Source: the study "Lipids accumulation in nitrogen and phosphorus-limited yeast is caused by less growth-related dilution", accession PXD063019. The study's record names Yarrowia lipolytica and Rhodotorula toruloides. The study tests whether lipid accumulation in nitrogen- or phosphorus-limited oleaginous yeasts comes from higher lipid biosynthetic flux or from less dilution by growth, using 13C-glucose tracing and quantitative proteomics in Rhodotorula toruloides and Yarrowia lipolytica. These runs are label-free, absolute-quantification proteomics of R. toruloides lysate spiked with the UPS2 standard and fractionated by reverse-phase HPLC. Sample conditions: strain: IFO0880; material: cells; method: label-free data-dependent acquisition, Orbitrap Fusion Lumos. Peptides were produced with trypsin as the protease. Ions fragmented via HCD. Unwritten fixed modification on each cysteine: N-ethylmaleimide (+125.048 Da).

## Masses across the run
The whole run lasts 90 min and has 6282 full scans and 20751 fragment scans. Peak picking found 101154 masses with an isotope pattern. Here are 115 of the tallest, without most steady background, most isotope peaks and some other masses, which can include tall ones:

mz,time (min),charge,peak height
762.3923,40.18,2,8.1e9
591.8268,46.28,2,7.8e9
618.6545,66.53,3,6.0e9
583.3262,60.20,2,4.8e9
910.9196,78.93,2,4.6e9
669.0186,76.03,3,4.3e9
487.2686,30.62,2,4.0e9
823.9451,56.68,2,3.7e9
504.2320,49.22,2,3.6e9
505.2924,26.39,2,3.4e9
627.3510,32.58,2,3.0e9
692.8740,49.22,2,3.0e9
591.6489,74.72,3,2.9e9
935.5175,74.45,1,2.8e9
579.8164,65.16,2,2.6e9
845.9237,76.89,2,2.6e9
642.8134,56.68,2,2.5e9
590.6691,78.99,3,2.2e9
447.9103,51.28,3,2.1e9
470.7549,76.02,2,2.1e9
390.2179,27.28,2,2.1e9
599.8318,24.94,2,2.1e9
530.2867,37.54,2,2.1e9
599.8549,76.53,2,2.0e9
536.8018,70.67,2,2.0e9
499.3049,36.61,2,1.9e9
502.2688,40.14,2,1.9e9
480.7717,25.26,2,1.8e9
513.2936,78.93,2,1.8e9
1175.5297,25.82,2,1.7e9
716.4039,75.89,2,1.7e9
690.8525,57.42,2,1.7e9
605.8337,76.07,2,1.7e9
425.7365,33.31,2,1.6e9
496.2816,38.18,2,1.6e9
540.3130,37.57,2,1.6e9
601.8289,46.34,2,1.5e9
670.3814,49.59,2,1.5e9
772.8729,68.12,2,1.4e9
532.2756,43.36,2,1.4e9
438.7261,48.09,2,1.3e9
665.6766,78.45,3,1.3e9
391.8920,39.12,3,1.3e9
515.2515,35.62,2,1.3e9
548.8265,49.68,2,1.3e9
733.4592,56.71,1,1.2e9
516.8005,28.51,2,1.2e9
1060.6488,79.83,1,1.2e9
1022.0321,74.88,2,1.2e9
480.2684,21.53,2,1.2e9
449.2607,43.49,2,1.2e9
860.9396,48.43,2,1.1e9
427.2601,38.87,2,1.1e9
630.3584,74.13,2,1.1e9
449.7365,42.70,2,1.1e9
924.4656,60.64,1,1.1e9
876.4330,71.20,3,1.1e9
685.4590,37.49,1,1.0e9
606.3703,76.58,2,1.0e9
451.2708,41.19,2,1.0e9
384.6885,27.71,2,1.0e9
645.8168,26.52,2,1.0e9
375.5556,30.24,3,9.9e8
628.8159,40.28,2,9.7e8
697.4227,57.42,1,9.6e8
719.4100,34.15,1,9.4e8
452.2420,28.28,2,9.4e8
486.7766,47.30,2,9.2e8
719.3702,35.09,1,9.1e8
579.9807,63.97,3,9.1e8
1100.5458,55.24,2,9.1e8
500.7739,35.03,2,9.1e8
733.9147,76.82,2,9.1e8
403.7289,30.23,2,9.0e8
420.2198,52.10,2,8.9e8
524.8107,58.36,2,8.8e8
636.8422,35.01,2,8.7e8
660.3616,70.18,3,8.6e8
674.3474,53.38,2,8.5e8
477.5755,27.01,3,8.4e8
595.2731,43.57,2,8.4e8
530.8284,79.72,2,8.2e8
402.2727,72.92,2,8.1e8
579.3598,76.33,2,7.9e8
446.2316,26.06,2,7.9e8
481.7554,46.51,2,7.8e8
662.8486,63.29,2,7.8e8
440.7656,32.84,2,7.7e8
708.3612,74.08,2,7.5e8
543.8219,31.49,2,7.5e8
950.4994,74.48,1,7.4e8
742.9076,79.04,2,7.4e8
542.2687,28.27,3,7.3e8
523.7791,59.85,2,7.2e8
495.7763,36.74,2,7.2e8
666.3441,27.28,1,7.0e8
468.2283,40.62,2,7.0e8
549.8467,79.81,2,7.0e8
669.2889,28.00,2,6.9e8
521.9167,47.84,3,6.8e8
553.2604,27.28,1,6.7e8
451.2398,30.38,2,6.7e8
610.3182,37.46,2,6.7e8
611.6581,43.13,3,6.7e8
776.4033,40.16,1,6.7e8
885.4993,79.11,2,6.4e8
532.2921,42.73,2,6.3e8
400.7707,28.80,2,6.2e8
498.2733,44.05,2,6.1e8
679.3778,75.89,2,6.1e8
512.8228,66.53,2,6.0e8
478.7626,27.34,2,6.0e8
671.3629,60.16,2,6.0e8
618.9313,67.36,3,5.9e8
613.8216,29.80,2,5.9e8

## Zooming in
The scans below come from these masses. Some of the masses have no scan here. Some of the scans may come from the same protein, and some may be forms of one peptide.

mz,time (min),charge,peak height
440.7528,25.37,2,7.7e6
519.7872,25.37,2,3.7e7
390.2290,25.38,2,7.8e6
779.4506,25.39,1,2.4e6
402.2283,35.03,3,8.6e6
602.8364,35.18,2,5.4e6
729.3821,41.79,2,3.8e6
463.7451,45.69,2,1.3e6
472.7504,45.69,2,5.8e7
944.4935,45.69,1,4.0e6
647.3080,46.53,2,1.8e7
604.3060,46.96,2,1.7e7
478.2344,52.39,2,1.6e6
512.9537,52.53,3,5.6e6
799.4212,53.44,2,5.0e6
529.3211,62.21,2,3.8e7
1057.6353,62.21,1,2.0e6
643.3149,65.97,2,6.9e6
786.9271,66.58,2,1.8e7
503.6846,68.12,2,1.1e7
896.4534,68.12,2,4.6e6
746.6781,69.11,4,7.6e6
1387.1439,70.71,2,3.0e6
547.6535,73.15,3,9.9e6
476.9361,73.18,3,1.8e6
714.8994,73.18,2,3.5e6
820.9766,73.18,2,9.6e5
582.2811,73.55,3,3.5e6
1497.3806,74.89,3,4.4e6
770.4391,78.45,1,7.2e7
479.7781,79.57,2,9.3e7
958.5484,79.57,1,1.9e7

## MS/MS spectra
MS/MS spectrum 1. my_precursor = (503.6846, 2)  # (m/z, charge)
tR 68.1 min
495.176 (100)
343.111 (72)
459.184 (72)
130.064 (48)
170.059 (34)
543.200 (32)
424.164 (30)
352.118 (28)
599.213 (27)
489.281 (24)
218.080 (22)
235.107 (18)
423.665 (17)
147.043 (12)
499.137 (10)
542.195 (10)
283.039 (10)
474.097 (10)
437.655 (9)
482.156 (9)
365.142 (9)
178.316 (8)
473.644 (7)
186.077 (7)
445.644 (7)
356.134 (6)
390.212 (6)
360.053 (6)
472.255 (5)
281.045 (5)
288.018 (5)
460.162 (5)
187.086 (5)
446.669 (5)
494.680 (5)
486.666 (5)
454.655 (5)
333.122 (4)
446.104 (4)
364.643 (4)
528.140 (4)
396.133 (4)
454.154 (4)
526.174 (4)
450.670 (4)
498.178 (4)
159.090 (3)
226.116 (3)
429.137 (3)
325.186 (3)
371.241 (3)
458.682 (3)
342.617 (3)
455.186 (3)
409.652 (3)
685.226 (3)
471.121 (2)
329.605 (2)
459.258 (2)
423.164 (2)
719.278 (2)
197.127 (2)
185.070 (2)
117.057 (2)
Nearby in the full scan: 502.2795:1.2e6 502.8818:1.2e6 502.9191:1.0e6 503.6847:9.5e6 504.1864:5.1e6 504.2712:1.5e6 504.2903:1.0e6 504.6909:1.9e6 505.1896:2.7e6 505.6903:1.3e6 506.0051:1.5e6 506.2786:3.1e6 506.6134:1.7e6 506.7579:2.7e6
Top hit: no peptide assigned

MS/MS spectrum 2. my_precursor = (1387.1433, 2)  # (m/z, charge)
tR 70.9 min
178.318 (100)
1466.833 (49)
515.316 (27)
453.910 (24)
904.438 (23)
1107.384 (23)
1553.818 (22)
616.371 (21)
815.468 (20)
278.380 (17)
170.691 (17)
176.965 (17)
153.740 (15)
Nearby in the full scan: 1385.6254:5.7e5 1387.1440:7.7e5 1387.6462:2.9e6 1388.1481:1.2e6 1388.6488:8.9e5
Top hit: DEDQMDTEGEASPLAQLQAQTPTVAK (confidence 0.60)
Protein: Armadillo-type fold (FGENESH: predicted gene_6.8, A0A0K3CFC4), if the peptide is right
Interpreted peaks: 515.316 (y5), 616.371 (y6), 815.468 (y8)

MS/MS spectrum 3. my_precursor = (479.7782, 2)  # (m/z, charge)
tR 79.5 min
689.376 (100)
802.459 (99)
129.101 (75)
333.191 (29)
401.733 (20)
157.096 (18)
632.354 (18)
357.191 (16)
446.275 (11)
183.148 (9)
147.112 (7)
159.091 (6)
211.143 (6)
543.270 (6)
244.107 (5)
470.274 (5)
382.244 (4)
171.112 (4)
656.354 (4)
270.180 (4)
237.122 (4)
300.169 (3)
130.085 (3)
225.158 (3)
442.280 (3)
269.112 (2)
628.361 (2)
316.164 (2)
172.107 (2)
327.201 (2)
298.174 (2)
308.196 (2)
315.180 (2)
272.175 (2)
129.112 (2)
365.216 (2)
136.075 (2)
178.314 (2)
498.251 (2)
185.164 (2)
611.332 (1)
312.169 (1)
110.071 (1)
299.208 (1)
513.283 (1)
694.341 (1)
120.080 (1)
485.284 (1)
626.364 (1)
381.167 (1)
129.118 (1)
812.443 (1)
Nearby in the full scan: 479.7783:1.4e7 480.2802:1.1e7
Top hit: GVIGWLWK (confidence 0.99)
Protein: RHTO0S27e01574g1_1 (RHTO0S_27e01574g, A0A061BHT4)
Interpreted peaks: 129.101 (a2), 130.085 (y1-NH3), 147.112 (y1), 157.096 (b2), 159.091 (imm W), 171.112 (internal-IG), 244.107 (internal-GW), 270.180 (b3), 272.175 (internal-WL-CO), 299.208 (a4), 300.169 (internal-WL), 315.180 (y2-H2O), 316.164 (y2-NH3), 327.201 (b4), 333.191 (y2), 357.191 (internal-IGW), 401.733 (y6++), 446.275 (y3), 470.274 (internal-IGWL), 485.284 (a5), 513.283 (b5), 543.270 (internal-GWLW), 626.364 (b6), 632.354 (y4), 689.376 (y5), 802.459 (y6), 812.443 (b7)

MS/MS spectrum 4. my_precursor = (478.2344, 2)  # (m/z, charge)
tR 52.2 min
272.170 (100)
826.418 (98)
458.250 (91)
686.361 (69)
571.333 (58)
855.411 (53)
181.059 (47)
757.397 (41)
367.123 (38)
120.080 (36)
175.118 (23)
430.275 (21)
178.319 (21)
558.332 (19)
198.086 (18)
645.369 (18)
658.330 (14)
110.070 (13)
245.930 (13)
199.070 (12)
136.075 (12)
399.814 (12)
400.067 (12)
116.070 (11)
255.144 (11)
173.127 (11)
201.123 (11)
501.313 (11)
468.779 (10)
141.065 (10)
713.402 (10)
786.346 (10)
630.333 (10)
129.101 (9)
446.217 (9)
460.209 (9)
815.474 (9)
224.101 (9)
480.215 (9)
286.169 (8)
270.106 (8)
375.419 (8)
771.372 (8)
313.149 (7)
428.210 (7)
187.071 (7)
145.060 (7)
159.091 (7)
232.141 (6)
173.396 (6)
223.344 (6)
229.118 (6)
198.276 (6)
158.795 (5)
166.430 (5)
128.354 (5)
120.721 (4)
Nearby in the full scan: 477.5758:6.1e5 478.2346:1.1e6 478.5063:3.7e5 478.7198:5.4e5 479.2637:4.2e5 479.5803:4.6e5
Top hit: [Gln->pyro-Glu]-QSVWAEPR (confidence 0.50)
Protein: Uncharacterized protein (YALI1_C20085g, A0A1D8NB53, Yarrowia lipolytica), if the peptide is right
Interpreted peaks: 159.091 (imm W), 175.118 (y1), 181.059 (b2-H2O), 199.070 (b2), 255.144 (y2-NH3), 272.170 (y2), 658.330 (y5), 757.397 (y6), 826.418 (y7-H2O)

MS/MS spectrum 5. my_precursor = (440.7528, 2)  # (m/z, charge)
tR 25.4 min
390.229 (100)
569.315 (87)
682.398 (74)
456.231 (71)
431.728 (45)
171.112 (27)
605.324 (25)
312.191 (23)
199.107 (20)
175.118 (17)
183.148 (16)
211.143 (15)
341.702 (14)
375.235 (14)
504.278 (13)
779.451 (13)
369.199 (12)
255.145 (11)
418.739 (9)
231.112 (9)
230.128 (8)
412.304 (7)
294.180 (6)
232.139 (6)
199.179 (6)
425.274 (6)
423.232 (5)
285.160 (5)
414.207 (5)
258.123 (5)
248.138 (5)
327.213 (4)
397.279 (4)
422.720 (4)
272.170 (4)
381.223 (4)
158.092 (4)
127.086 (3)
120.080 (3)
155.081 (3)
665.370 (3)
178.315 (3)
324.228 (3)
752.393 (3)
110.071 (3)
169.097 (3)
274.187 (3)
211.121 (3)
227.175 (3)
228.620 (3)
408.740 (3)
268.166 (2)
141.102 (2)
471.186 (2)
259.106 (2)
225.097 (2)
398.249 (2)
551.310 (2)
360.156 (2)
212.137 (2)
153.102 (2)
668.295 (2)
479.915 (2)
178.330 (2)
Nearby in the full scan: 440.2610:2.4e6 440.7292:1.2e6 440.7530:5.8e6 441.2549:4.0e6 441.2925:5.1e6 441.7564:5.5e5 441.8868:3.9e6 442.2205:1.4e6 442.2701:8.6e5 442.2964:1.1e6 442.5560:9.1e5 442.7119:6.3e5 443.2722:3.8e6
Top hit: TPLLSHGR (confidence 0.99)
Protein: Armadillo-type fold (FGENESH: predicted gene_6.8, A0A0K3CFC4)
Interpreted peaks: 110.071 (imm H), 158.092 (y1-NH3), 171.112 (a2), 175.118 (y1), 183.148 (internal-PL-CO), 199.107 (b2), 199.179 (internal-LL-CO), 211.143 (internal-PL), 225.097 (internal-SH), 227.175 (internal-LL), 228.620 (y4++), 232.139 (y2), 285.160 (y5++), 294.180 (b3-H2O), 312.191 (b3), 324.228 (internal-PLL), 341.702 (y6++), 369.199 (y3), 381.223 (y7-H2O++), 390.229 (y7++), 397.279 (a4), 425.274 (b4), 456.231 (y4), 569.315 (y5), 665.370 (y6-NH3), 682.398 (y6), 779.451 (y7)

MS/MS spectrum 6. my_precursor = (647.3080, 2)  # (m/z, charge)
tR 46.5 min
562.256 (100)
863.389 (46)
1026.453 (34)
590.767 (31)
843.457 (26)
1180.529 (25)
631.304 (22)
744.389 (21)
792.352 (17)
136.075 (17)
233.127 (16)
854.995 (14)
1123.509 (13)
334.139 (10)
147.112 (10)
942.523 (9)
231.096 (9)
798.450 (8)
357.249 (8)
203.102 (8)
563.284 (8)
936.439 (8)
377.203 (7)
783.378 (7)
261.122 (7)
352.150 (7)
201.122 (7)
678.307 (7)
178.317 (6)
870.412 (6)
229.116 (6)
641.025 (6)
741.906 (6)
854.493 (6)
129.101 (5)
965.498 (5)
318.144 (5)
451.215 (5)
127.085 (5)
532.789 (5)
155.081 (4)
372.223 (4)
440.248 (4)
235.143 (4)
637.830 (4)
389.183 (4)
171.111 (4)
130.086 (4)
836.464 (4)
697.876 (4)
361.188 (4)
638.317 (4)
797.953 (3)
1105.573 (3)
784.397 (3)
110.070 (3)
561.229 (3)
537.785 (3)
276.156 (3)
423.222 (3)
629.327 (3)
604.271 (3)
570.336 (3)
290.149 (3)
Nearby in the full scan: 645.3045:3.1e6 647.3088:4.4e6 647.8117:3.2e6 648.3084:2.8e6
Top hit: IGPYANDWTEK (confidence 0.99)
Protein: BY PROTMAP: gi|342320347|gb|EGU12288.1| putative Hydrolase, TatD family protein [Rhodotorula glutinis ATCC 204091] (FGENESH: predicted gene_18.50, A0A0K3CRB0)
Interpreted peaks: 127.085 (internal-GP-CO), 129.101 (y1-H2O), 130.086 (y1-NH3), 136.075 (imm Y), 147.112 (y1), 155.081 (internal-GP), 171.111 (b2), 203.102 (internal-TE-CO), 231.096 (internal-TE), 233.127 (internal-PY-CO), 261.122 (internal-PY), 276.156 (y2), 318.144 (internal-GPY), 377.203 (y3), 389.183 (internal-GPYA), 561.229 (internal-PYAND), 562.256 (y9++), 563.284 (y4), 590.767 (y10++), 678.307 (y5), 792.352 (y6), 863.389 (y7), 1026.453 (y8), 1123.509 (y9), 1180.529 (y10)
Likely interfering peptide: TSYVVLGSDAGPK (2+, m/z 647.34): 352.150 (b3), 372.223 (y4), 451.215 (b4), 631.304 (y7), 744.389 (y8), 843.457 (y9), 942.523 (y10)

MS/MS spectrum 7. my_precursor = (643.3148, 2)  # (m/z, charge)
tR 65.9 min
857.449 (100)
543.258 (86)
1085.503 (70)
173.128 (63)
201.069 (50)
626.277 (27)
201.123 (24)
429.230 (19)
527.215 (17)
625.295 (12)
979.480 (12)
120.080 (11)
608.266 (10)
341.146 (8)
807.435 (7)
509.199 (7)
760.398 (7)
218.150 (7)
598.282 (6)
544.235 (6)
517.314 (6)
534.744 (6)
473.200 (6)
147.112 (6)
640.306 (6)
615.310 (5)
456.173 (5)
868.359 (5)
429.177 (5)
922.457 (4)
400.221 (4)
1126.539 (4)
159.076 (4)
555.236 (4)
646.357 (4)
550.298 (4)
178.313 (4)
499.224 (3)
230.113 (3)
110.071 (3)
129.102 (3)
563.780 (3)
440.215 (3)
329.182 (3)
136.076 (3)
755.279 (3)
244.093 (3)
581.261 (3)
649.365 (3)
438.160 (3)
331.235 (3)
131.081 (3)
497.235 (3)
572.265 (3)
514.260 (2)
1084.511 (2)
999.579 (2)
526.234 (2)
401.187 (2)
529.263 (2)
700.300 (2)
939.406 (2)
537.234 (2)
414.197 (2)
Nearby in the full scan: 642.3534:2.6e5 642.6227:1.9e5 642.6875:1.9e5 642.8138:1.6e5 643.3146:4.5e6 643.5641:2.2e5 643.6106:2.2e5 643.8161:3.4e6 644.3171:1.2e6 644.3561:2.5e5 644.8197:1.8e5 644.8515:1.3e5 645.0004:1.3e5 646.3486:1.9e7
Top hit: SLCPNEWIAK (confidence 0.99)
Protein: Cytochrome c oxidase subunit (Rt10032_c14g5211, A0A511KNU2)
Interpreted peaks: 129.102 (y1-H2O), 147.112 (y1), 173.128 (a2), 201.123 (b2), 218.150 (y2), 244.093 (internal-NE), 331.235 (y3), 341.146 (internal-PNE), 401.187 (a3), 429.177 (b3), 429.230 (y7++), 517.314 (y4), 526.234 (b4), 534.744 (y8-NH3++), 543.258 (y8++), 640.306 (internal-PNEWI), 646.357 (y5), 760.398 (y6), 857.449 (y7), 1085.503 (y8)

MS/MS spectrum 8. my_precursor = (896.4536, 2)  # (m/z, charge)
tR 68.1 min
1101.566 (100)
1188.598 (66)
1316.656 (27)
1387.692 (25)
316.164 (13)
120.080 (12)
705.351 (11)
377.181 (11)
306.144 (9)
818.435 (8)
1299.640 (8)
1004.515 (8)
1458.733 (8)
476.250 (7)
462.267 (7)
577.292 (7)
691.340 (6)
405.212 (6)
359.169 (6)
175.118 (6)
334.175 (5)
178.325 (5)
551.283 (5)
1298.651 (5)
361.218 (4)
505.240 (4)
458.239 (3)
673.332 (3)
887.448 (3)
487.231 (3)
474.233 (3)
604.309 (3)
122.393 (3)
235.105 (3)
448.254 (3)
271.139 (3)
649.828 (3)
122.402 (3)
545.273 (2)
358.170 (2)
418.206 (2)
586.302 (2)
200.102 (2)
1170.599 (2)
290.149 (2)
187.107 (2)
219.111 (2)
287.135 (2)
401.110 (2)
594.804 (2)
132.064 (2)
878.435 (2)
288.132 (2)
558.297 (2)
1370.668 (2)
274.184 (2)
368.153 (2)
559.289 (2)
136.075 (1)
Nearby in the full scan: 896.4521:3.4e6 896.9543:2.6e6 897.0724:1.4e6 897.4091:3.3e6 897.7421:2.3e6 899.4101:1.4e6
Top hit: VSFAAQSPWLQDTSVR (confidence 0.99)
Protein: ABC transporter (AAT19DRAFT_11266, A0A2S9ZXQ0)
Interpreted peaks: 120.080 (imm F), 175.118 (y1), 187.107 (b2), 200.102 (internal-AQ), 219.111 (internal-FA), 235.105 (internal-SF), 271.139 (internal-AAQ), 274.184 (y2), 287.135 (internal-AQS), 288.132 (internal-SFA-H2O), 290.149 (internal-FAA), 306.144 (internal-SFA), 316.164 (b3-H2O), 334.175 (b3), 358.170 (internal-AAQS), 361.218 (y3), 377.181 (internal-SFAA), 405.212 (b4), 418.206 (internal-FAAQ), 448.254 (a5), 458.239 (b5-H2O), 462.267 (y4), 476.250 (b5), 551.283 (y9++), 577.292 (y5), 586.302 (b6-H2O), 594.804 (y10++), 604.309 (b6), 649.828 (y11-H2O++), 673.332 (b7-H2O), 691.340 (b7), 705.351 (y6), 818.435 (y7), 887.448 (precursor-H2O++), 1004.515 (y8), 1101.566 (y9), 1188.598 (y10), 1298.651 (y11-H2O), 1299.640 (y11-NH3), 1316.656 (y11), 1370.668 (y12-NH3), 1387.692 (y12), 1458.733 (y13)

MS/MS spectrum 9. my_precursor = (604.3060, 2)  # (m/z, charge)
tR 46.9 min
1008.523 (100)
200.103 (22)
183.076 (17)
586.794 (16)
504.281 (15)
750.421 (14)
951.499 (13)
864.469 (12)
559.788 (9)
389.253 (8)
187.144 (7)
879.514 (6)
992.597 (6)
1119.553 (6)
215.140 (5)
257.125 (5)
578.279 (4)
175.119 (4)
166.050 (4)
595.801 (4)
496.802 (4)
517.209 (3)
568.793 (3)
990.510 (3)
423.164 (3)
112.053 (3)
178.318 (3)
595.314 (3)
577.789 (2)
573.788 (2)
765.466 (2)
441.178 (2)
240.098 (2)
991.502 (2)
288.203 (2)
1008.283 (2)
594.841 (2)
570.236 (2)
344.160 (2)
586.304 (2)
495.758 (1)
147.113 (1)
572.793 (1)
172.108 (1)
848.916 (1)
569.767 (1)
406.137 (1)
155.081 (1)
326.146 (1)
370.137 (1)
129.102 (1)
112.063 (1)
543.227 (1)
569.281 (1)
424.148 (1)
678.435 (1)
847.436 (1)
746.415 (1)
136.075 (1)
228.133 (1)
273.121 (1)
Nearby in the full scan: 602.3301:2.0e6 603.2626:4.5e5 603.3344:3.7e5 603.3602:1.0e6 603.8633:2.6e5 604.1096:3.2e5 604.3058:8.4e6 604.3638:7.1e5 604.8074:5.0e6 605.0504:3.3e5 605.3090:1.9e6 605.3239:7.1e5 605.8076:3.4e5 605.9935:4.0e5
Top hit: AQGSNFVDTLR (confidence 0.99)
Protein: RHTO0S10e00254g1_1 (RHTO0S_10e00254g, A0A061BA68)
Interpreted peaks: 172.108 (a2), 175.119 (y1), 183.076 (b2-NH3), 187.144 (internal-TL-CO), 200.103 (b2), 215.140 (internal-TL), 240.098 (b3-NH3), 257.125 (b3), 273.121 (internal-QGS), 288.203 (y2), 326.146 (b4-H2O), 344.160 (b4), 389.253 (y3), 441.178 (b5-NH3), 495.758 (y9-H2O++), 504.281 (y4), 559.788 (y10-H2O++), 568.793 (y10++), 595.314 (precursor-H2O++), 595.801 (precursor-NH3++), 750.421 (y6), 847.436 (y7-NH3), 864.469 (y7), 951.499 (y8), 990.510 (y9-H2O), 991.502 (y9-NH3), 1008.523 (y9), 1119.553 (y10-NH3)

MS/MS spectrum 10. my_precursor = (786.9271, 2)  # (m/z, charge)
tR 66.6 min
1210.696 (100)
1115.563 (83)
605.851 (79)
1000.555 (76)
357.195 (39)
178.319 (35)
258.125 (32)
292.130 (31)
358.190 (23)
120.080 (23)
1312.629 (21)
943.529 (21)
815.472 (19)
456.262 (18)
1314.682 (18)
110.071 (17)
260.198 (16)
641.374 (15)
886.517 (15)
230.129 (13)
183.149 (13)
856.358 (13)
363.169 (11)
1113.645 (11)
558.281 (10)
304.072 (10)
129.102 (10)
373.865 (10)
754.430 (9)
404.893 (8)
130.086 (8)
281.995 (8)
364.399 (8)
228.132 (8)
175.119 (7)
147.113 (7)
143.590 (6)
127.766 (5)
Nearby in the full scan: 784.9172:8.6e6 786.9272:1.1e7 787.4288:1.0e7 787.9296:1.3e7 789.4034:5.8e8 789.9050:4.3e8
Top hit: SGFAPLGGAGGSGLVVAR (confidence 0.90)
Protein: BY PROTMAP: gi|342320347|gb|EGU12288.1| putative Hydrolase, TatD family protein [Rhodotorula glutinis ATCC 204091] (FGENESH: predicted gene_18.50, A0A0K3CRB0)
Interpreted peaks: 120.080 (imm F), 175.119 (y1), 292.130 (b3), 363.169 (b4), 605.851 (y14++), 641.374 (y15++), 815.472 (y9), 886.517 (y10), 943.529 (y11), 1000.555 (y12), 1113.645 (y13), 1210.696 (y14)

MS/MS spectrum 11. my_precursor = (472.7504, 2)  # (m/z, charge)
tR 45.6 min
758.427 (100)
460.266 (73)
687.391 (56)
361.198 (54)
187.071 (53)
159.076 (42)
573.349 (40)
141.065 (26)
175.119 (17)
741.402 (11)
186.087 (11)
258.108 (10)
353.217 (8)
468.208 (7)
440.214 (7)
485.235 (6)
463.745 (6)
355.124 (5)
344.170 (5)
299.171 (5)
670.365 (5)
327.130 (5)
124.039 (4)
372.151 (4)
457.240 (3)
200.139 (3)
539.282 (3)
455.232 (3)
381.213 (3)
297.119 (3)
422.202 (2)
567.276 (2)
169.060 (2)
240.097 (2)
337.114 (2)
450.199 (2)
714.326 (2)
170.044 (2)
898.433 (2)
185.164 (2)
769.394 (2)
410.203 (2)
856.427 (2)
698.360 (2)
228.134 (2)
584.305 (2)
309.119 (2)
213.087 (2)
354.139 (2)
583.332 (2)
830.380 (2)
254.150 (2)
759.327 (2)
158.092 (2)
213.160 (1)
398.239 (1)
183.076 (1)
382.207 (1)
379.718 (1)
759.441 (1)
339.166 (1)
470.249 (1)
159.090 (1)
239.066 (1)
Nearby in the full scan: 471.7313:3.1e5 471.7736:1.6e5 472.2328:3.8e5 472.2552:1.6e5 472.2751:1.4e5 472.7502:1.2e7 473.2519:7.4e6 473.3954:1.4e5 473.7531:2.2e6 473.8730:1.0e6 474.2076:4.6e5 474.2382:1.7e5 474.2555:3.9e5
Top hit: GEANLVWR (confidence 0.99)
Protein: DUF866-domain-containing protein (AAT19DRAFT_13799, A0A2T0A9S7)
Interpreted peaks: 158.092 (y1-NH3), 159.076 (a2), 159.090 (imm W), 169.060 (b2-H2O), 175.119 (y1), 185.164 (internal-LV-CO), 186.087 (internal-AN), 187.071 (b2), 200.139 (internal-NL-CO), 213.160 (internal-LV), 228.134 (internal-NL), 240.097 (b3-H2O), 258.108 (b3), 299.171 (internal-ANL), 344.170 (y2-NH3), 354.139 (b4-H2O), 355.124 (b4-NH3), 361.198 (y2), 372.151 (b4), 379.718 (y6++), 398.239 (internal-ANLV), 457.240 (a5), 460.266 (y3), 463.745 (precursor-H2O++), 468.208 (b5-NH3), 485.235 (b5), 567.276 (b6-NH3), 573.349 (y4), 584.305 (b6), 670.365 (y5-NH3), 687.391 (y5), 741.402 (y6-NH3), 758.427 (y6)

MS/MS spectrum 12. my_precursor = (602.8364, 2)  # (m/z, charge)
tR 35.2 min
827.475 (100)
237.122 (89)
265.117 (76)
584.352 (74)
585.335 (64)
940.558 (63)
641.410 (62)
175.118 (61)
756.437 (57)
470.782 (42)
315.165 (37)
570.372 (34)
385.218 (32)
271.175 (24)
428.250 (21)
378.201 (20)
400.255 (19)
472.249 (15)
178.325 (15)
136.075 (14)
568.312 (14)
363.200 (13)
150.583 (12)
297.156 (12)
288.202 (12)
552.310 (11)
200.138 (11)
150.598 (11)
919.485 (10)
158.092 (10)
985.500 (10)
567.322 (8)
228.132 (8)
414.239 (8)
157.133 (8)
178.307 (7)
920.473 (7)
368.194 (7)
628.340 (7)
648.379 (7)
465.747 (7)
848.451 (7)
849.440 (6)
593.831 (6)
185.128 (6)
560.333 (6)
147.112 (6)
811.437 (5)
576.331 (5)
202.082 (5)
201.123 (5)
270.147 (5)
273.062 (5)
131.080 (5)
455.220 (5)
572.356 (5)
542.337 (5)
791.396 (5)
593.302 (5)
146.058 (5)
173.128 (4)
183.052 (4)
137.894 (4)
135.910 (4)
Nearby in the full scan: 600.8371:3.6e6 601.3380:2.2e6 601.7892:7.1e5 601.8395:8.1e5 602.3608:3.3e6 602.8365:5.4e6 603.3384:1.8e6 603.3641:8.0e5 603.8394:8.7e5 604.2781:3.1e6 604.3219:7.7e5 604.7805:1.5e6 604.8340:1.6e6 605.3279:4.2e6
Top hit: TYIADAPLRGK (confidence 0.99)
Protein: RHTO0S20e02102g1_1 (RHTO0S_20e02102g, A0A061BFQ1)
Interpreted peaks: 136.075 (imm Y), 147.112 (y1), 157.133 (internal-IA-CO), 185.128 (internal-IA), 237.122 (a2), 265.117 (b2), 378.201 (b3), 414.239 (y8++), 470.782 (y9++), 552.310 (y10++), 570.372 (y5), 593.831 (precursor-H2O++), 641.410 (y6), 756.437 (y7), 827.475 (y8), 940.558 (y9)

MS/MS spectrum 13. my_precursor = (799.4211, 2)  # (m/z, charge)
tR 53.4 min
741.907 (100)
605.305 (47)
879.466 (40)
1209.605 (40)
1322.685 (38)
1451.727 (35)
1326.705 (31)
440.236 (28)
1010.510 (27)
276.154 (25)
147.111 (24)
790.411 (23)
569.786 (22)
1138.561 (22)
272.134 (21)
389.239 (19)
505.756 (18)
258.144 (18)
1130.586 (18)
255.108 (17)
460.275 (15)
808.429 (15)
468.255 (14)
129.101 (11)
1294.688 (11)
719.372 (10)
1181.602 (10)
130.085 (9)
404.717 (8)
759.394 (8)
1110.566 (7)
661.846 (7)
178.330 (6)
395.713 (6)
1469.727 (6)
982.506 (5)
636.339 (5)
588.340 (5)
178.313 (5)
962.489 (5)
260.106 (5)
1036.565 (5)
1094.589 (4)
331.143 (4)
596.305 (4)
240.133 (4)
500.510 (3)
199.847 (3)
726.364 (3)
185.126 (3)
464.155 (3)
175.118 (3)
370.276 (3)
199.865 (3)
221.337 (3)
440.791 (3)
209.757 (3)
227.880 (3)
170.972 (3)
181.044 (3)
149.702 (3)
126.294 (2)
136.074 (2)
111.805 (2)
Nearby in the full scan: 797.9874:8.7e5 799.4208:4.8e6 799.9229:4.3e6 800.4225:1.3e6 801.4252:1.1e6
Top hit: DRPVPATAAMQALEK (confidence 0.99)
Protein: RHTO0S20e02102g1_1 (RHTO0S_20e02102g, A0A061BFQ1)
Interpreted peaks: 129.101 (y1-H2O), 130.085 (y1-NH3), 147.111 (y1), 185.126 (internal-AL), 255.108 (b2-NH3), 258.144 (y2-H2O), 260.106 (internal-MQ), 272.134 (b2), 276.154 (y2), 331.143 (internal-AMQ), 389.239 (y3), 395.713 (y7++), 404.717 (b8++), 440.236 (b9++), 460.275 (y4), 468.255 (b4), 505.756 (b10++), 569.786 (b11++), 605.305 (b12++), 636.339 (b6), 661.846 (b13++), 719.372 (y6), 726.364 (b14++), 741.907 (y14++), 790.411 (y7), 808.429 (b8), 879.466 (b9), 962.489 (y9), 982.506 (a10), 1010.510 (b10), 1110.566 (a11), 1130.586 (y11), 1138.561 (b11), 1181.602 (a12), 1209.605 (b12), 1294.688 (a13), 1322.685 (b13), 1326.705 (y13), 1451.727 (b14)

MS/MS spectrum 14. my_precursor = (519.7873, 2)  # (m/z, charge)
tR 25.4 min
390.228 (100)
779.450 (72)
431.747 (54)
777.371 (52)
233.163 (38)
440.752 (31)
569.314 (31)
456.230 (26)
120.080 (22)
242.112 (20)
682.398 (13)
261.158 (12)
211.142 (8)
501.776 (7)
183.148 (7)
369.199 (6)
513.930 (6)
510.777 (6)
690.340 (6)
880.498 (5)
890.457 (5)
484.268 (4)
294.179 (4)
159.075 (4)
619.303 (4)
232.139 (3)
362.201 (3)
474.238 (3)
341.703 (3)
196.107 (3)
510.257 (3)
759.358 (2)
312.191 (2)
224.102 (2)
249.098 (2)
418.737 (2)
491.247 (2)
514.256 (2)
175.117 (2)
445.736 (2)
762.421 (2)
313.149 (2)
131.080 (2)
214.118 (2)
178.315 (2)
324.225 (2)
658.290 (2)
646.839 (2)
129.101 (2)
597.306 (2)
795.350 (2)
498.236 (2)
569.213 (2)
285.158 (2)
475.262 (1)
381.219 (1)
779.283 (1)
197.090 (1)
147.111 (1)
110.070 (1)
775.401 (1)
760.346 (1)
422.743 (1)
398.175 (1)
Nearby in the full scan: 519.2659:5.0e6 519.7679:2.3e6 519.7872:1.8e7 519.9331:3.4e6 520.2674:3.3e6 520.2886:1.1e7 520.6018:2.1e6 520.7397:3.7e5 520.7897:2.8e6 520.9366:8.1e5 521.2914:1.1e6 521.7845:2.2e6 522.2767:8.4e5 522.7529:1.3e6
Relative to scan 5, this peptide measures about 158.07 Da heavier. The two peak together, so the shorter may have broken off the longer in the ion source. Recurring here: scan 5's y3, y4, y5, y5++, y6, y6++, y7 and y7++.
Top hit: ASTPLLSHGR (confidence 0.99)
Protein: Armadillo-type fold (FGENESH: predicted gene_6.8, A0A0K3CFC4)
Interpreted peaks: 110.070 (imm H), 131.080 (a2), 159.075 (b2), 175.117 (y1), 183.148 (internal-PL-CO), 211.142 (internal-PL), 232.139 (y2), 242.112 (b3-H2O), 285.158 (y5++), 294.179 (internal-TPL-H2O), 312.191 (internal-TPL), 324.225 (internal-PLL), 341.703 (y6++), 369.199 (y3), 381.219 (y7-H2O++), 390.228 (y7++), 431.747 (y8-H2O++), 440.752 (y8++), 456.230 (y4), 475.262 (y9-H2O++), 484.268 (y9++), 510.777 (precursor-H2O++), 569.314 (y5), 682.398 (y6), 762.421 (y7-NH3), 779.450 (y7), 880.498 (y8)

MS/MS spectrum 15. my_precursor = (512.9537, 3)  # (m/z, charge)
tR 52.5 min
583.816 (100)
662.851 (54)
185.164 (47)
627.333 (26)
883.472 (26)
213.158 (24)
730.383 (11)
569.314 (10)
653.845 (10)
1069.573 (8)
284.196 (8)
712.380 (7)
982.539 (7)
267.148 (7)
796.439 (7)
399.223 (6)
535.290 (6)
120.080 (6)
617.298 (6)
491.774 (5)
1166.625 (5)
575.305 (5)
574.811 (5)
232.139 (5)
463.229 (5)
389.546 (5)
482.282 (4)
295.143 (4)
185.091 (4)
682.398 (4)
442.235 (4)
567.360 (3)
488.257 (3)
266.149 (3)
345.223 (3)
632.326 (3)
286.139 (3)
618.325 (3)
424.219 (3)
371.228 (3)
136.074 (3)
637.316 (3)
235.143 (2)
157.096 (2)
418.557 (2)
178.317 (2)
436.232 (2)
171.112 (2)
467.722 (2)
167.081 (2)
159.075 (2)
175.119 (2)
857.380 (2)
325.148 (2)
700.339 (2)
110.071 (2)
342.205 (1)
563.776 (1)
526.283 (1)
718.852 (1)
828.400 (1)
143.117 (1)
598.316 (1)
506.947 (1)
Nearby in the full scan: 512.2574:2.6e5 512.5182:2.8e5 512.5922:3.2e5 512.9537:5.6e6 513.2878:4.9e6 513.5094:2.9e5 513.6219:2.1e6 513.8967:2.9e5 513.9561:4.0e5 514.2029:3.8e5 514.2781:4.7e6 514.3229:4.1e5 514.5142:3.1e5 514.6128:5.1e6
Top hit: LVASPSVSNLSHLGR (confidence 0.99)
Protein: RHTO0S10e00254g1_1 (RHTO0S_10e00254g, A0A061BA68)
Interpreted peaks: 110.071 (imm H), 143.117 (internal-VA-CO), 157.096 (internal-SP-CO), 159.075 (internal-AS), 167.081 (internal-SP-H2O), 171.112 (internal-VA), 175.119 (y1), 185.091 (internal-SP), 185.164 (a2), 213.158 (b2), 232.139 (y2), 284.196 (b3), 345.223 (y3), 371.228 (b4), 418.557 (y12+++), 442.235 (y8++), 482.282 (y4), 491.774 (y9++), 506.947 (precursor-H2O+++), 526.283 (y10-H2O++), 535.290 (y10++), 569.314 (y5), 574.811 (y11-H2O++), 575.305 (y11-NH3++), 583.816 (y11++), 598.316 (internal-PSVSNL), 618.325 (y12-H2O++), 627.333 (y12++), 653.845 (y13-H2O++), 662.851 (y13++), 682.398 (y6), 712.380 (y14++), 796.439 (y7), 883.472 (y8), 982.539 (y9), 1069.573 (y10), 1166.625 (y11)

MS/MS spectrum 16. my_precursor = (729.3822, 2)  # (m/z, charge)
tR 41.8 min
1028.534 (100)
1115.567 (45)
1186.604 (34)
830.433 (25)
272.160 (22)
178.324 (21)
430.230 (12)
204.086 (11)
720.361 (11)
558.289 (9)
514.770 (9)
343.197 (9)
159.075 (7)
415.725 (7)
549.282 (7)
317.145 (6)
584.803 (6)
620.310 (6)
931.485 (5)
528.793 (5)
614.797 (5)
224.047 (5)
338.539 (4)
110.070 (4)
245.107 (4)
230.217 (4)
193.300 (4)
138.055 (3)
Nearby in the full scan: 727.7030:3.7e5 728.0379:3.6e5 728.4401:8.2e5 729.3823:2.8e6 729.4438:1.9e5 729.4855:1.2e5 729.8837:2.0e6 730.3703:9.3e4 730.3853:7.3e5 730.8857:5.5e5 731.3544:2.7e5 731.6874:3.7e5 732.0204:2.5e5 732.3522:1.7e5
Top hit: SAIASPTPLSSSSPR (confidence 0.99)
Protein: RHTO0S20e02102g1_1 (RHTO0S_20e02102g, A0A061BFQ1)
Interpreted peaks: 159.075 (b2), 272.160 (b3), 343.197 (b4), 415.725 (y8++), 430.230 (b5), 514.770 (y10++), 549.282 (y11-H2O++), 558.289 (y11++), 584.803 (y12-H2O++), 620.310 (y6), 830.433 (y8), 931.485 (y9), 1028.534 (y10), 1115.567 (y11), 1186.604 (b13)

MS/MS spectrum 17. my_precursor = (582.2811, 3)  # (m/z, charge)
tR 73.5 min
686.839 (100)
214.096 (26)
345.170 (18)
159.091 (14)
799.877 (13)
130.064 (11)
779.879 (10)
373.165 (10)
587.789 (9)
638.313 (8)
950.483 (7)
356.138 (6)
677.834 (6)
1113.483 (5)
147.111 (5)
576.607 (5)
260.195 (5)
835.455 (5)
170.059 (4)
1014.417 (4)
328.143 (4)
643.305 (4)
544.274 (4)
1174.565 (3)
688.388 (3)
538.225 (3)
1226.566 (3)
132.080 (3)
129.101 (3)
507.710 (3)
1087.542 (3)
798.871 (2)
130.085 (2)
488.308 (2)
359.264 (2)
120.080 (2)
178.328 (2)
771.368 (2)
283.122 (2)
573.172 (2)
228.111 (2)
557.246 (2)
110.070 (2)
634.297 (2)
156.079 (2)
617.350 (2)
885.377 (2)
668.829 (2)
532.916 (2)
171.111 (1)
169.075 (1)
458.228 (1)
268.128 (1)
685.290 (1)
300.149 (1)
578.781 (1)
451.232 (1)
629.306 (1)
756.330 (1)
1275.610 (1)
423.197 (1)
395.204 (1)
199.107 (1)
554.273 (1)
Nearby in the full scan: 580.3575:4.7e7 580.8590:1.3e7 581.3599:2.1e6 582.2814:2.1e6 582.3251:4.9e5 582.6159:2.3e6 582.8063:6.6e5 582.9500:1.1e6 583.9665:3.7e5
Top hit: WWPTSHDFAEEVLK (confidence 0.99)
Protein: BY PROTMAP: gi|342320347|gb|EGU12288.1| putative Hydrolase, TatD family protein [Rhodotorula glutinis ATCC 204091] (FGENESH: predicted gene_18.50, A0A0K3CRB0)
Interpreted peaks: 110.070 (imm H), 120.080 (imm F), 129.101 (y1-H2O), 130.085 (y1-NH3), 147.111 (y1), 159.091 (imm W), 171.111 (internal-PT-CO), 199.107 (internal-PT), 260.195 (y2), 345.170 (a2), 359.264 (y3), 373.165 (b2), 423.197 (internal-PTSH), 458.228 (y12+++), 488.308 (y4), 538.225 (internal-PTSHD), 544.274 (y9++), 576.607 (precursor-NH3+++), 578.781 (y10-H2O++), 587.789 (y10++), 617.350 (y5), 629.306 (y11-H2O++), 638.313 (y11++), 677.834 (y12-H2O++), 685.290 (internal-PTSHDF), 686.839 (y12++), 688.388 (y6), 771.368 (y13-NH3++), 779.879 (y13++), 835.455 (y7), 950.483 (y8), 1087.542 (y9), 1174.565 (y10), 1275.610 (y11)

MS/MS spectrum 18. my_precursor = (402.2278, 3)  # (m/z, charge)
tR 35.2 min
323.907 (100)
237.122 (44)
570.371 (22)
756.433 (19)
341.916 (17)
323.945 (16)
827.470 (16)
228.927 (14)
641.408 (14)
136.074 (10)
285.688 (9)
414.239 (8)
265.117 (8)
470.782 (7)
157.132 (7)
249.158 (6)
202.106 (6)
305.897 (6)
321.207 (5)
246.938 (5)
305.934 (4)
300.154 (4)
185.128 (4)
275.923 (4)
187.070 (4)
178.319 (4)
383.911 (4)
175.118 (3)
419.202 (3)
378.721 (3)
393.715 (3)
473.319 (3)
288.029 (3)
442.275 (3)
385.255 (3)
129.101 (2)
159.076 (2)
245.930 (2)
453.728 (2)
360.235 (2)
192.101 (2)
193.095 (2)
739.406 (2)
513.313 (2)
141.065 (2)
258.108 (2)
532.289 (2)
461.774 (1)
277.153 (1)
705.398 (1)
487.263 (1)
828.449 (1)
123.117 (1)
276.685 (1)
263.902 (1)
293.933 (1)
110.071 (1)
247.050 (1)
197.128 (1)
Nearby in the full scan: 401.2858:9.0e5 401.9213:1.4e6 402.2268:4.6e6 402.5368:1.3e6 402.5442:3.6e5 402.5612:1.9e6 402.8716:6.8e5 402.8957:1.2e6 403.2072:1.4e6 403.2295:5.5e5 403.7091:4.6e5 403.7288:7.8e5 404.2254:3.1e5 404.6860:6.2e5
Same neutral mass as scan 12, at another charge and at about the same time. The peaks in common include scan 12's b2, y5, y6, y7, y8, y8++ and y9++.
Top hit: TYIADAPLRGK (confidence 0.99)
Protein: RHTO0S20e02102g1_1 (RHTO0S_20e02102g, A0A061BFQ1)
Interpreted peaks: 129.101 (y1-H2O), 136.074 (imm Y), 157.132 (internal-IA-CO), 159.076 (internal-AD-CO), 185.128 (internal-IA), 187.070 (internal-AD), 237.122 (a2), 249.158 (internal-YI-CO), 258.108 (internal-ADA), 265.117 (b2), 277.153 (internal-YI), 285.688 (y5++), 300.154 (internal-IAD), 321.207 (y6++), 360.235 (y3), 378.721 (y7++), 414.239 (y8++), 461.774 (y9-H2O++), 470.782 (y9++), 473.319 (y4), 570.371 (y5), 641.408 (y6), 739.406 (y7-NH3), 756.433 (y7), 827.470 (y8)

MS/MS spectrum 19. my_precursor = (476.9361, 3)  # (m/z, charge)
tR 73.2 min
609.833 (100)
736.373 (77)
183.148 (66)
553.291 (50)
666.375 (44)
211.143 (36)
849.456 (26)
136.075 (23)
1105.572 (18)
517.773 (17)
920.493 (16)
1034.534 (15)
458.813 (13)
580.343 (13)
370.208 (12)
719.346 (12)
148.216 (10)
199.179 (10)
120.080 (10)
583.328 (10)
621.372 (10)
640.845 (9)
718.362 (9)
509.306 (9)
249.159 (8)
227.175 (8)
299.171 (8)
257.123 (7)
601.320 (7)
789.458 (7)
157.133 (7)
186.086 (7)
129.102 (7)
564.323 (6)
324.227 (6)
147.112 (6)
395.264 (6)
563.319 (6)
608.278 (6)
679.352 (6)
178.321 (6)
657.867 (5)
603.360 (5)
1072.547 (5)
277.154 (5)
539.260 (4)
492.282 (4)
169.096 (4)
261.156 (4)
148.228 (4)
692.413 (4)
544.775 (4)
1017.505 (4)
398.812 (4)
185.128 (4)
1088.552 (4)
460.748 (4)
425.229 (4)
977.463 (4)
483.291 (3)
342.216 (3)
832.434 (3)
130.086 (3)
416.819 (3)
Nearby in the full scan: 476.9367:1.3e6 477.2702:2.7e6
Top hit: PLIANAIGDRFNK (confidence 0.99)
Protein: Armadillo-type fold (FGENESH: predicted gene_6.8, A0A0K3CFC4)
Interpreted peaks: 120.080 (imm F), 129.102 (y1-H2O), 130.086 (y1-NH3), 147.112 (y1), 157.133 (internal-IA-CO), 183.148 (a2), 185.128 (internal-IA), 186.086 (internal-AN), 199.179 (internal-LI-CO), 211.143 (b2), 227.175 (internal-LI), 257.123 (internal-ANA), 261.156 (y2), 299.171 (internal-IAN), 324.227 (b3), 370.208 (internal-IANA), 395.264 (b4), 425.229 (y7++), 460.748 (y8++), 492.282 (b5-NH3), 509.306 (b5), 517.773 (y9++), 544.775 (y10-NH3++), 553.291 (y10++), 563.319 (b6-NH3), 564.323 (y4), 580.343 (b6), 601.320 (y11-NH3++), 609.833 (y11++), 657.867 (y12-NH3++), 666.375 (y12++), 679.352 (y5), 718.362 (y6-H2O), 719.346 (y6-NH3), 736.373 (y6), 832.434 (y7-NH3), 849.456 (y7), 920.493 (y8), 1017.505 (y9-NH3), 1034.534 (y9), 1088.552 (y10-NH3), 1105.572 (y10)

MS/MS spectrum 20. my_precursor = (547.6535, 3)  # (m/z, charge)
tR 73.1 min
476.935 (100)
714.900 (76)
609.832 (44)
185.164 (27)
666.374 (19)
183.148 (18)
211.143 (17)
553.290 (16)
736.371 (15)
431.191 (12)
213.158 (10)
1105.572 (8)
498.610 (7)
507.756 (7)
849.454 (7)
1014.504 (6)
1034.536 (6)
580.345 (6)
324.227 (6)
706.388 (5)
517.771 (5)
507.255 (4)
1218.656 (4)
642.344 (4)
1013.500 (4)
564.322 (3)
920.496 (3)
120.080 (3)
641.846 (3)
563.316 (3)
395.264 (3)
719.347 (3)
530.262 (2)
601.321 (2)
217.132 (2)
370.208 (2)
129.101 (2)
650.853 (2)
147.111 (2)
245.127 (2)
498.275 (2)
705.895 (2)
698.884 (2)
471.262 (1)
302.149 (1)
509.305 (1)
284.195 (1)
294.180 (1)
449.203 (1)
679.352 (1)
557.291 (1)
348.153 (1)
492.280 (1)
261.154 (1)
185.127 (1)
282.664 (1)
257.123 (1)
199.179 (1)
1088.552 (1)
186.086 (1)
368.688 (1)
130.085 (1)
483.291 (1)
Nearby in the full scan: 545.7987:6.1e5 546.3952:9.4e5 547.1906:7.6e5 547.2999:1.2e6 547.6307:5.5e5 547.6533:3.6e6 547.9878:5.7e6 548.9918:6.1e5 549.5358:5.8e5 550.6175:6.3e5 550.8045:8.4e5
Compared with scan 19, this peptide measures about 212.15 Da heavier. The peaks in common include scan 19's y7, y8, y9, y9++, y10, y10++, y11++ and y12++.
Top hit: LVPLIANAIGDRFNK (confidence 0.99)
Protein: Armadillo-type fold (FGENESH: predicted gene_6.8, A0A0K3CFC4)
Interpreted peaks: 120.080 (imm F), 129.101 (y1-H2O), 130.085 (y1-NH3), 147.111 (y1), 183.148 (internal-PL-CO), 185.127 (internal-IA), 185.164 (a2), 186.086 (internal-AN), 211.143 (internal-PL), 213.158 (b2), 257.123 (internal-ANA), 261.154 (y2), 282.664 (y4++), 324.227 (internal-PLI), 368.688 (y6++), 370.208 (internal-IANA), 395.264 (internal-PLIA), 476.935 (y13+++), 509.305 (internal-PLIAN), 517.771 (y9++), 553.290 (y10++), 564.322 (y4), 580.345 (internal-PLIANA), 601.321 (y11-NH3++), 609.832 (y11++), 666.374 (y12++), 679.352 (y5), 705.895 (y13-H2O++), 706.388 (y13-NH3++), 714.900 (y13++), 719.347 (y6-NH3), 736.371 (y6), 849.454 (y7), 920.496 (y8), 1034.536 (y9), 1088.552 (y10-NH3), 1105.572 (y10), 1218.656 (y11)

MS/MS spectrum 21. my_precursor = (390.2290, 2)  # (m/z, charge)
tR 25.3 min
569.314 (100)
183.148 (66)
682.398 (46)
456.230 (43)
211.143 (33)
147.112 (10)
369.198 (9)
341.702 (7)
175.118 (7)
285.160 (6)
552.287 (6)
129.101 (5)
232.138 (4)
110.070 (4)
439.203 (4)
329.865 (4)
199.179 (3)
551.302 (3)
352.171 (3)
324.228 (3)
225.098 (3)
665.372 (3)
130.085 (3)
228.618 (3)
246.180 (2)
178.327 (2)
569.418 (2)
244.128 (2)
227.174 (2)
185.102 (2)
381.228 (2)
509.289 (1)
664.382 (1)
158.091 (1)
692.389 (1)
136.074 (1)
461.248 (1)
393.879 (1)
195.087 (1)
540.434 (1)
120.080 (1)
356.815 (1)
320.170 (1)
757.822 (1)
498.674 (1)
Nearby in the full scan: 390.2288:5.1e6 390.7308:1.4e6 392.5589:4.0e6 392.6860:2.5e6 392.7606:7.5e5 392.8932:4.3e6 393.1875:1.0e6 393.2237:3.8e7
Compared with scan 5, the neutral mass is about 101.05 Da lighter. The two peak together, so the shorter may have broken off the longer in the ion source. Shared peaks include scan 5's y2, y3, y4, y4++, y5, y5++, y6 and y6++. Shifted by that mass: that scan's b3 to 211.143 (b2 here), b4 to 324.228 (b3 here).
Top hit: PLLSHGR (confidence 0.99)
Protein: Armadillo-type fold (FGENESH: predicted gene_6.8, A0A0K3CFC4)
Interpreted peaks: 110.070 (imm H), 158.091 (y1-NH3), 175.118 (y1), 183.148 (a2), 195.087 (internal-HG), 199.179 (internal-LL-CO), 211.143 (b2), 225.098 (internal-SH), 227.174 (internal-LL), 228.618 (y4++), 232.138 (y2), 285.160 (y5++), 324.228 (b3), 341.702 (y6++), 352.171 (y3-NH3), 369.198 (y3), 439.203 (y4-NH3), 456.230 (y4), 551.302 (y5-H2O), 552.287 (y5-NH3), 569.314 (y5), 664.382 (y6-H2O), 665.372 (y6-NH3), 682.398 (y6)

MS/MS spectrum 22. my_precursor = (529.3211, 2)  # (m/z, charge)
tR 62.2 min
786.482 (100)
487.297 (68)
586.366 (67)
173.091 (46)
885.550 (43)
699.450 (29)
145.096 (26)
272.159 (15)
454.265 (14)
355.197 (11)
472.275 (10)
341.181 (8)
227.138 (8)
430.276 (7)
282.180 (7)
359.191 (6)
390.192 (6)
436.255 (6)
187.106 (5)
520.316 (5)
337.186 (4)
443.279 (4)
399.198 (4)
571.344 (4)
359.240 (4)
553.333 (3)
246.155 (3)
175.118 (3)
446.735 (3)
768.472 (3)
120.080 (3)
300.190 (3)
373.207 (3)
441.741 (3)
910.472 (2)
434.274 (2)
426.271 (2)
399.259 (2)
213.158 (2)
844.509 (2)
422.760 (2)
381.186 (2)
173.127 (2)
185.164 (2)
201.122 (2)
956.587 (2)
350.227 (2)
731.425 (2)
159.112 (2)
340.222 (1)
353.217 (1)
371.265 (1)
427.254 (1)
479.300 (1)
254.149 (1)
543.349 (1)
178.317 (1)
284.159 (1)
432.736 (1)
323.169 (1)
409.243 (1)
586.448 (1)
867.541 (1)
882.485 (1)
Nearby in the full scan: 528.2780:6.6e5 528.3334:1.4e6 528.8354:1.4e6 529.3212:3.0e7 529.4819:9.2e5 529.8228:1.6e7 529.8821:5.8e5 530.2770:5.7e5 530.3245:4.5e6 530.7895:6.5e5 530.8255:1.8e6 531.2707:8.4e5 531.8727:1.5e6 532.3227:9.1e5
Top hit: TAVSLVGALAR (confidence 0.99)
Protein: Armadillo-type fold (FGENESH: predicted gene_6.8, A0A0K3CFC4)
Interpreted peaks: 145.096 (a2), 159.112 (internal-VS-CO), 173.091 (b2), 173.127 (internal-SL-CO), 175.118 (y1), 185.164 (internal-LV-CO), 187.106 (internal-VS), 201.122 (internal-SL), 213.158 (internal-LV), 246.155 (y2), 254.149 (b3-H2O), 272.159 (b3), 282.180 (internal-VSL-H2O), 300.190 (internal-VSL), 341.181 (b4-H2O), 350.227 (y7++), 359.191 (b4), 359.240 (y3), 399.259 (internal-VSLV), 430.276 (y4), 434.274 (y9-H2O++), 443.279 (y9++), 454.265 (b5-H2O), 472.275 (b5), 487.297 (y5), 520.316 (precursor-H2O++), 543.349 (a6), 553.333 (b6-H2O), 571.344 (b6), 586.366 (y6), 699.450 (y7), 768.472 (y8-H2O), 786.482 (y8), 867.541 (y9-H2O), 885.550 (y9), 956.587 (y10)

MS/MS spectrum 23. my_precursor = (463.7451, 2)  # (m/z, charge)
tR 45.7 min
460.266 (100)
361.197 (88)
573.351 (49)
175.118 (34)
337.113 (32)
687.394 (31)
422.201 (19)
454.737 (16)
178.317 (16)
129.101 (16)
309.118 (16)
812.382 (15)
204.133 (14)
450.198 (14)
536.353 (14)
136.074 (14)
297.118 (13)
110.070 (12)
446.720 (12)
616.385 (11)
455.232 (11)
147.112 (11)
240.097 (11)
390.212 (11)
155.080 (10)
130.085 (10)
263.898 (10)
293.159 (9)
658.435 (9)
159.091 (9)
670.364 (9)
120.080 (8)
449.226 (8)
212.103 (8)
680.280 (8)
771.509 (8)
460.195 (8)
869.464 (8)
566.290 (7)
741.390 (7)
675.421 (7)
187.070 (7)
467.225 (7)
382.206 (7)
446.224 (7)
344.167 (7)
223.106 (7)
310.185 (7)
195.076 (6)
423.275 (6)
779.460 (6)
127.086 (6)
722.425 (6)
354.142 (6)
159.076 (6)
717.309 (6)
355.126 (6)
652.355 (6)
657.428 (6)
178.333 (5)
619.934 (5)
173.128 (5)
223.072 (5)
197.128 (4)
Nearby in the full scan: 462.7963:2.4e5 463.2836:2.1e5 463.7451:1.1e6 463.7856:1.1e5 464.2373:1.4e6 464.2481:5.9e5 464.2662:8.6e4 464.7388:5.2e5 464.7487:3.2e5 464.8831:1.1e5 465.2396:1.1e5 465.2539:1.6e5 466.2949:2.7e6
Against scan 11, the neutral mass is about 18.01 Da lighter. Shared peaks include scan 11's y1, y2, y3, y4 and y5. Moved by the same mass: scan 11's b3 to 240.097, b4 to 354.142, b5 to 467.225, b6 to 566.290.
Top hit: GE[Dehydrated]ANLVWR (confidence 0.80)
Protein: DUF866-domain-containing protein (AAT19DRAFT_13799, A0A2T0A9S7), if the peptide is right
Interpreted peaks: 159.091 (imm W), 175.118 (y1), 212.103 (a3), 240.097 (b3), 297.118 (internal-E[Dehydrated]AN), 337.113 (b4-NH3), 344.167 (y2-NH3), 354.142 (b4), 361.197 (y2), 450.198 (b5-NH3), 454.737 (precursor-H2O++), 455.232 (precursor-NH3++), 460.266 (y3), 467.225 (b5), 566.290 (b6), 573.351 (y4), 670.364 (y5-NH3), 687.394 (y5), 869.464 (y7)

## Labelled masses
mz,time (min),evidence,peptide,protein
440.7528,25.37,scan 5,TPLLSHGR,Armadillo-type fold (A0A0K3CFC4)
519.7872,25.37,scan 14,ASTPLLSHGR,Armadillo-type fold (A0A0K3CFC4)
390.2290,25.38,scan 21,PLLSHGR,Armadillo-type fold (A0A0K3CFC4)
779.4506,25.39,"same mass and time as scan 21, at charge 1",PLLSHGR,Armadillo-type fold (A0A0K3CFC4)
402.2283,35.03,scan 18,TYIADAPLRGK,RHTO0S20e02102g1_1 (A0A061BFQ1)
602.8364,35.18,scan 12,TYIADAPLRGK,RHTO0S20e02102g1_1 (A0A061BFQ1)
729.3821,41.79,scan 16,SAIASPTPLSSSSPR,RHTO0S20e02102g1_1 (A0A061BFQ1)
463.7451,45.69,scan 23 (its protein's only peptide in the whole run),GE[Dehydrated]ANLVWR (uncertain),"DUF866-domain-containing protein (A0A2T0A9S7), if the peptide is right (rests on one peptide)"
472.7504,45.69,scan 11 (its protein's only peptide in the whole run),GEANLVWR,DUF866-domain-containing protein (A0A2T0A9S7) (rests on one peptide)
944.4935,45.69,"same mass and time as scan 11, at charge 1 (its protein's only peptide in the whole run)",GEANLVWR,DUF866-domain-containing protein (A0A2T0A9S7) (rests on one peptide)
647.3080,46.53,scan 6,IGPYANDWTEK,"BY PROTMAP: gi|342320347|gb|EGU12288.1| putative Hydrolase, TatD family protein [Rhodotorula glutinis ATCC 204091] (A0A0K3CRB0)"
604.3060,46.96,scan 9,AQGSNFVDTLR,RHTO0S10e00254g1_1 (A0A061BA68)
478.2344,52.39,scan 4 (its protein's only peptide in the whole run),[Gln->pyro-Glu]-QSVWAEPR (uncertain),"Uncharacterized protein (A0A1D8NB53), if the peptide is right (rests on one peptide)"
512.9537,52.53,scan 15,LVASPSVSNLSHLGR,RHTO0S10e00254g1_1 (A0A061BA68)
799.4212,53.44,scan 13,DRPVPATAAMQALEK,RHTO0S20e02102g1_1 (A0A061BFQ1)
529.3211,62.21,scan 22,TAVSLVGALAR,Armadillo-type fold (A0A0K3CFC4)
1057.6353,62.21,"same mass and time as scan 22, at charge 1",TAVSLVGALAR,Armadillo-type fold (A0A0K3CFC4)
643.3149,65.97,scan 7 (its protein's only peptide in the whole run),SLCPNEWIAK,Cytochrome c oxidase subunit (A0A511KNU2) (rests on one peptide)
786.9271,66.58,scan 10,SGFAPLGGAGGSGLVVAR,"BY PROTMAP: gi|342320347|gb|EGU12288.1| putative Hydrolase, TatD family protein [Rhodotorula glutinis ATCC 204091] (A0A0K3CRB0)"
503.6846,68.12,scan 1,no label,-
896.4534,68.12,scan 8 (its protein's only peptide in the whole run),VSFAAQSPWLQDTSVR,ABC transporter (A0A2S9ZXQ0) (rests on one peptide)
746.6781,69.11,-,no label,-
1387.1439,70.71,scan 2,DEDQMDTEGEASPLAQLQAQTPTVAK (uncertain),"Armadillo-type fold (A0A0K3CFC4), if the peptide is right"
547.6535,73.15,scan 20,LVPLIANAIGDRFNK,Armadillo-type fold (A0A0K3CFC4)
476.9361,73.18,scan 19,PLIANAIGDRFNK,Armadillo-type fold (A0A0K3CFC4)
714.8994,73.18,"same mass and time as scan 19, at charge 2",PLIANAIGDRFNK,Armadillo-type fold (A0A0K3CFC4)
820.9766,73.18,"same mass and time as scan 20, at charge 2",LVPLIANAIGDRFNK,Armadillo-type fold (A0A0K3CFC4)
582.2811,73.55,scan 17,WWPTSHDFAEEVLK,"BY PROTMAP: gi|342320347|gb|EGU12288.1| putative Hydrolase, TatD family protein [Rhodotorula glutinis ATCC 204091] (A0A0K3CRB0)"
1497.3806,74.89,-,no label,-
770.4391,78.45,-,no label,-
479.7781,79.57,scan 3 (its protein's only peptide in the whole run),GVIGWLWK,RHTO0S27e01574g1_1 (A0A061BHT4) (rests on one peptide)
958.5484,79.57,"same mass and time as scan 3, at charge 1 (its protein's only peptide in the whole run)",GVIGWLWK,RHTO0S27e01574g1_1 (A0A061BHT4) (rests on one peptide)

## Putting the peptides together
- Scans 5, 14, 19, 20, 21 and 22: 6 peptides of Armadillo-type fold (FGENESH: predicted gene_6.8, A0A0K3CFC4). These scans cover residues 180-189, 235-245 and 560-574 of its 1290 residues. Scan 2 may belong here too.
- Scans 6, 10 and 17: 3 peptides of BY PROTMAP: gi|342320347|gb|EGU12288.1| putative Hydrolase, TatD family protein [Rhodotorula glutinis ATCC 204091] (FGENESH: predicted gene_18.50, A0A0K3CRB0). These scans cover residues 450-460, 466-479 and 531-548 of its 767 residues.
- Scans 9 and 15: 2 peptides of RHTO0S10e00254g1_1 (RHTO0S_10e00254g, A0A061BA68). These scans cover residues 50-60 and 99-113 of its 658 residues.
- Scans 12, 13, 16 and 18: 3 peptides of RHTO0S20e02102g1_1 (RHTO0S_20e02102g, A0A061BFQ1). These scans cover residues 1399-1413, 1823-1833 and 1871-1885 of its 1993 residues.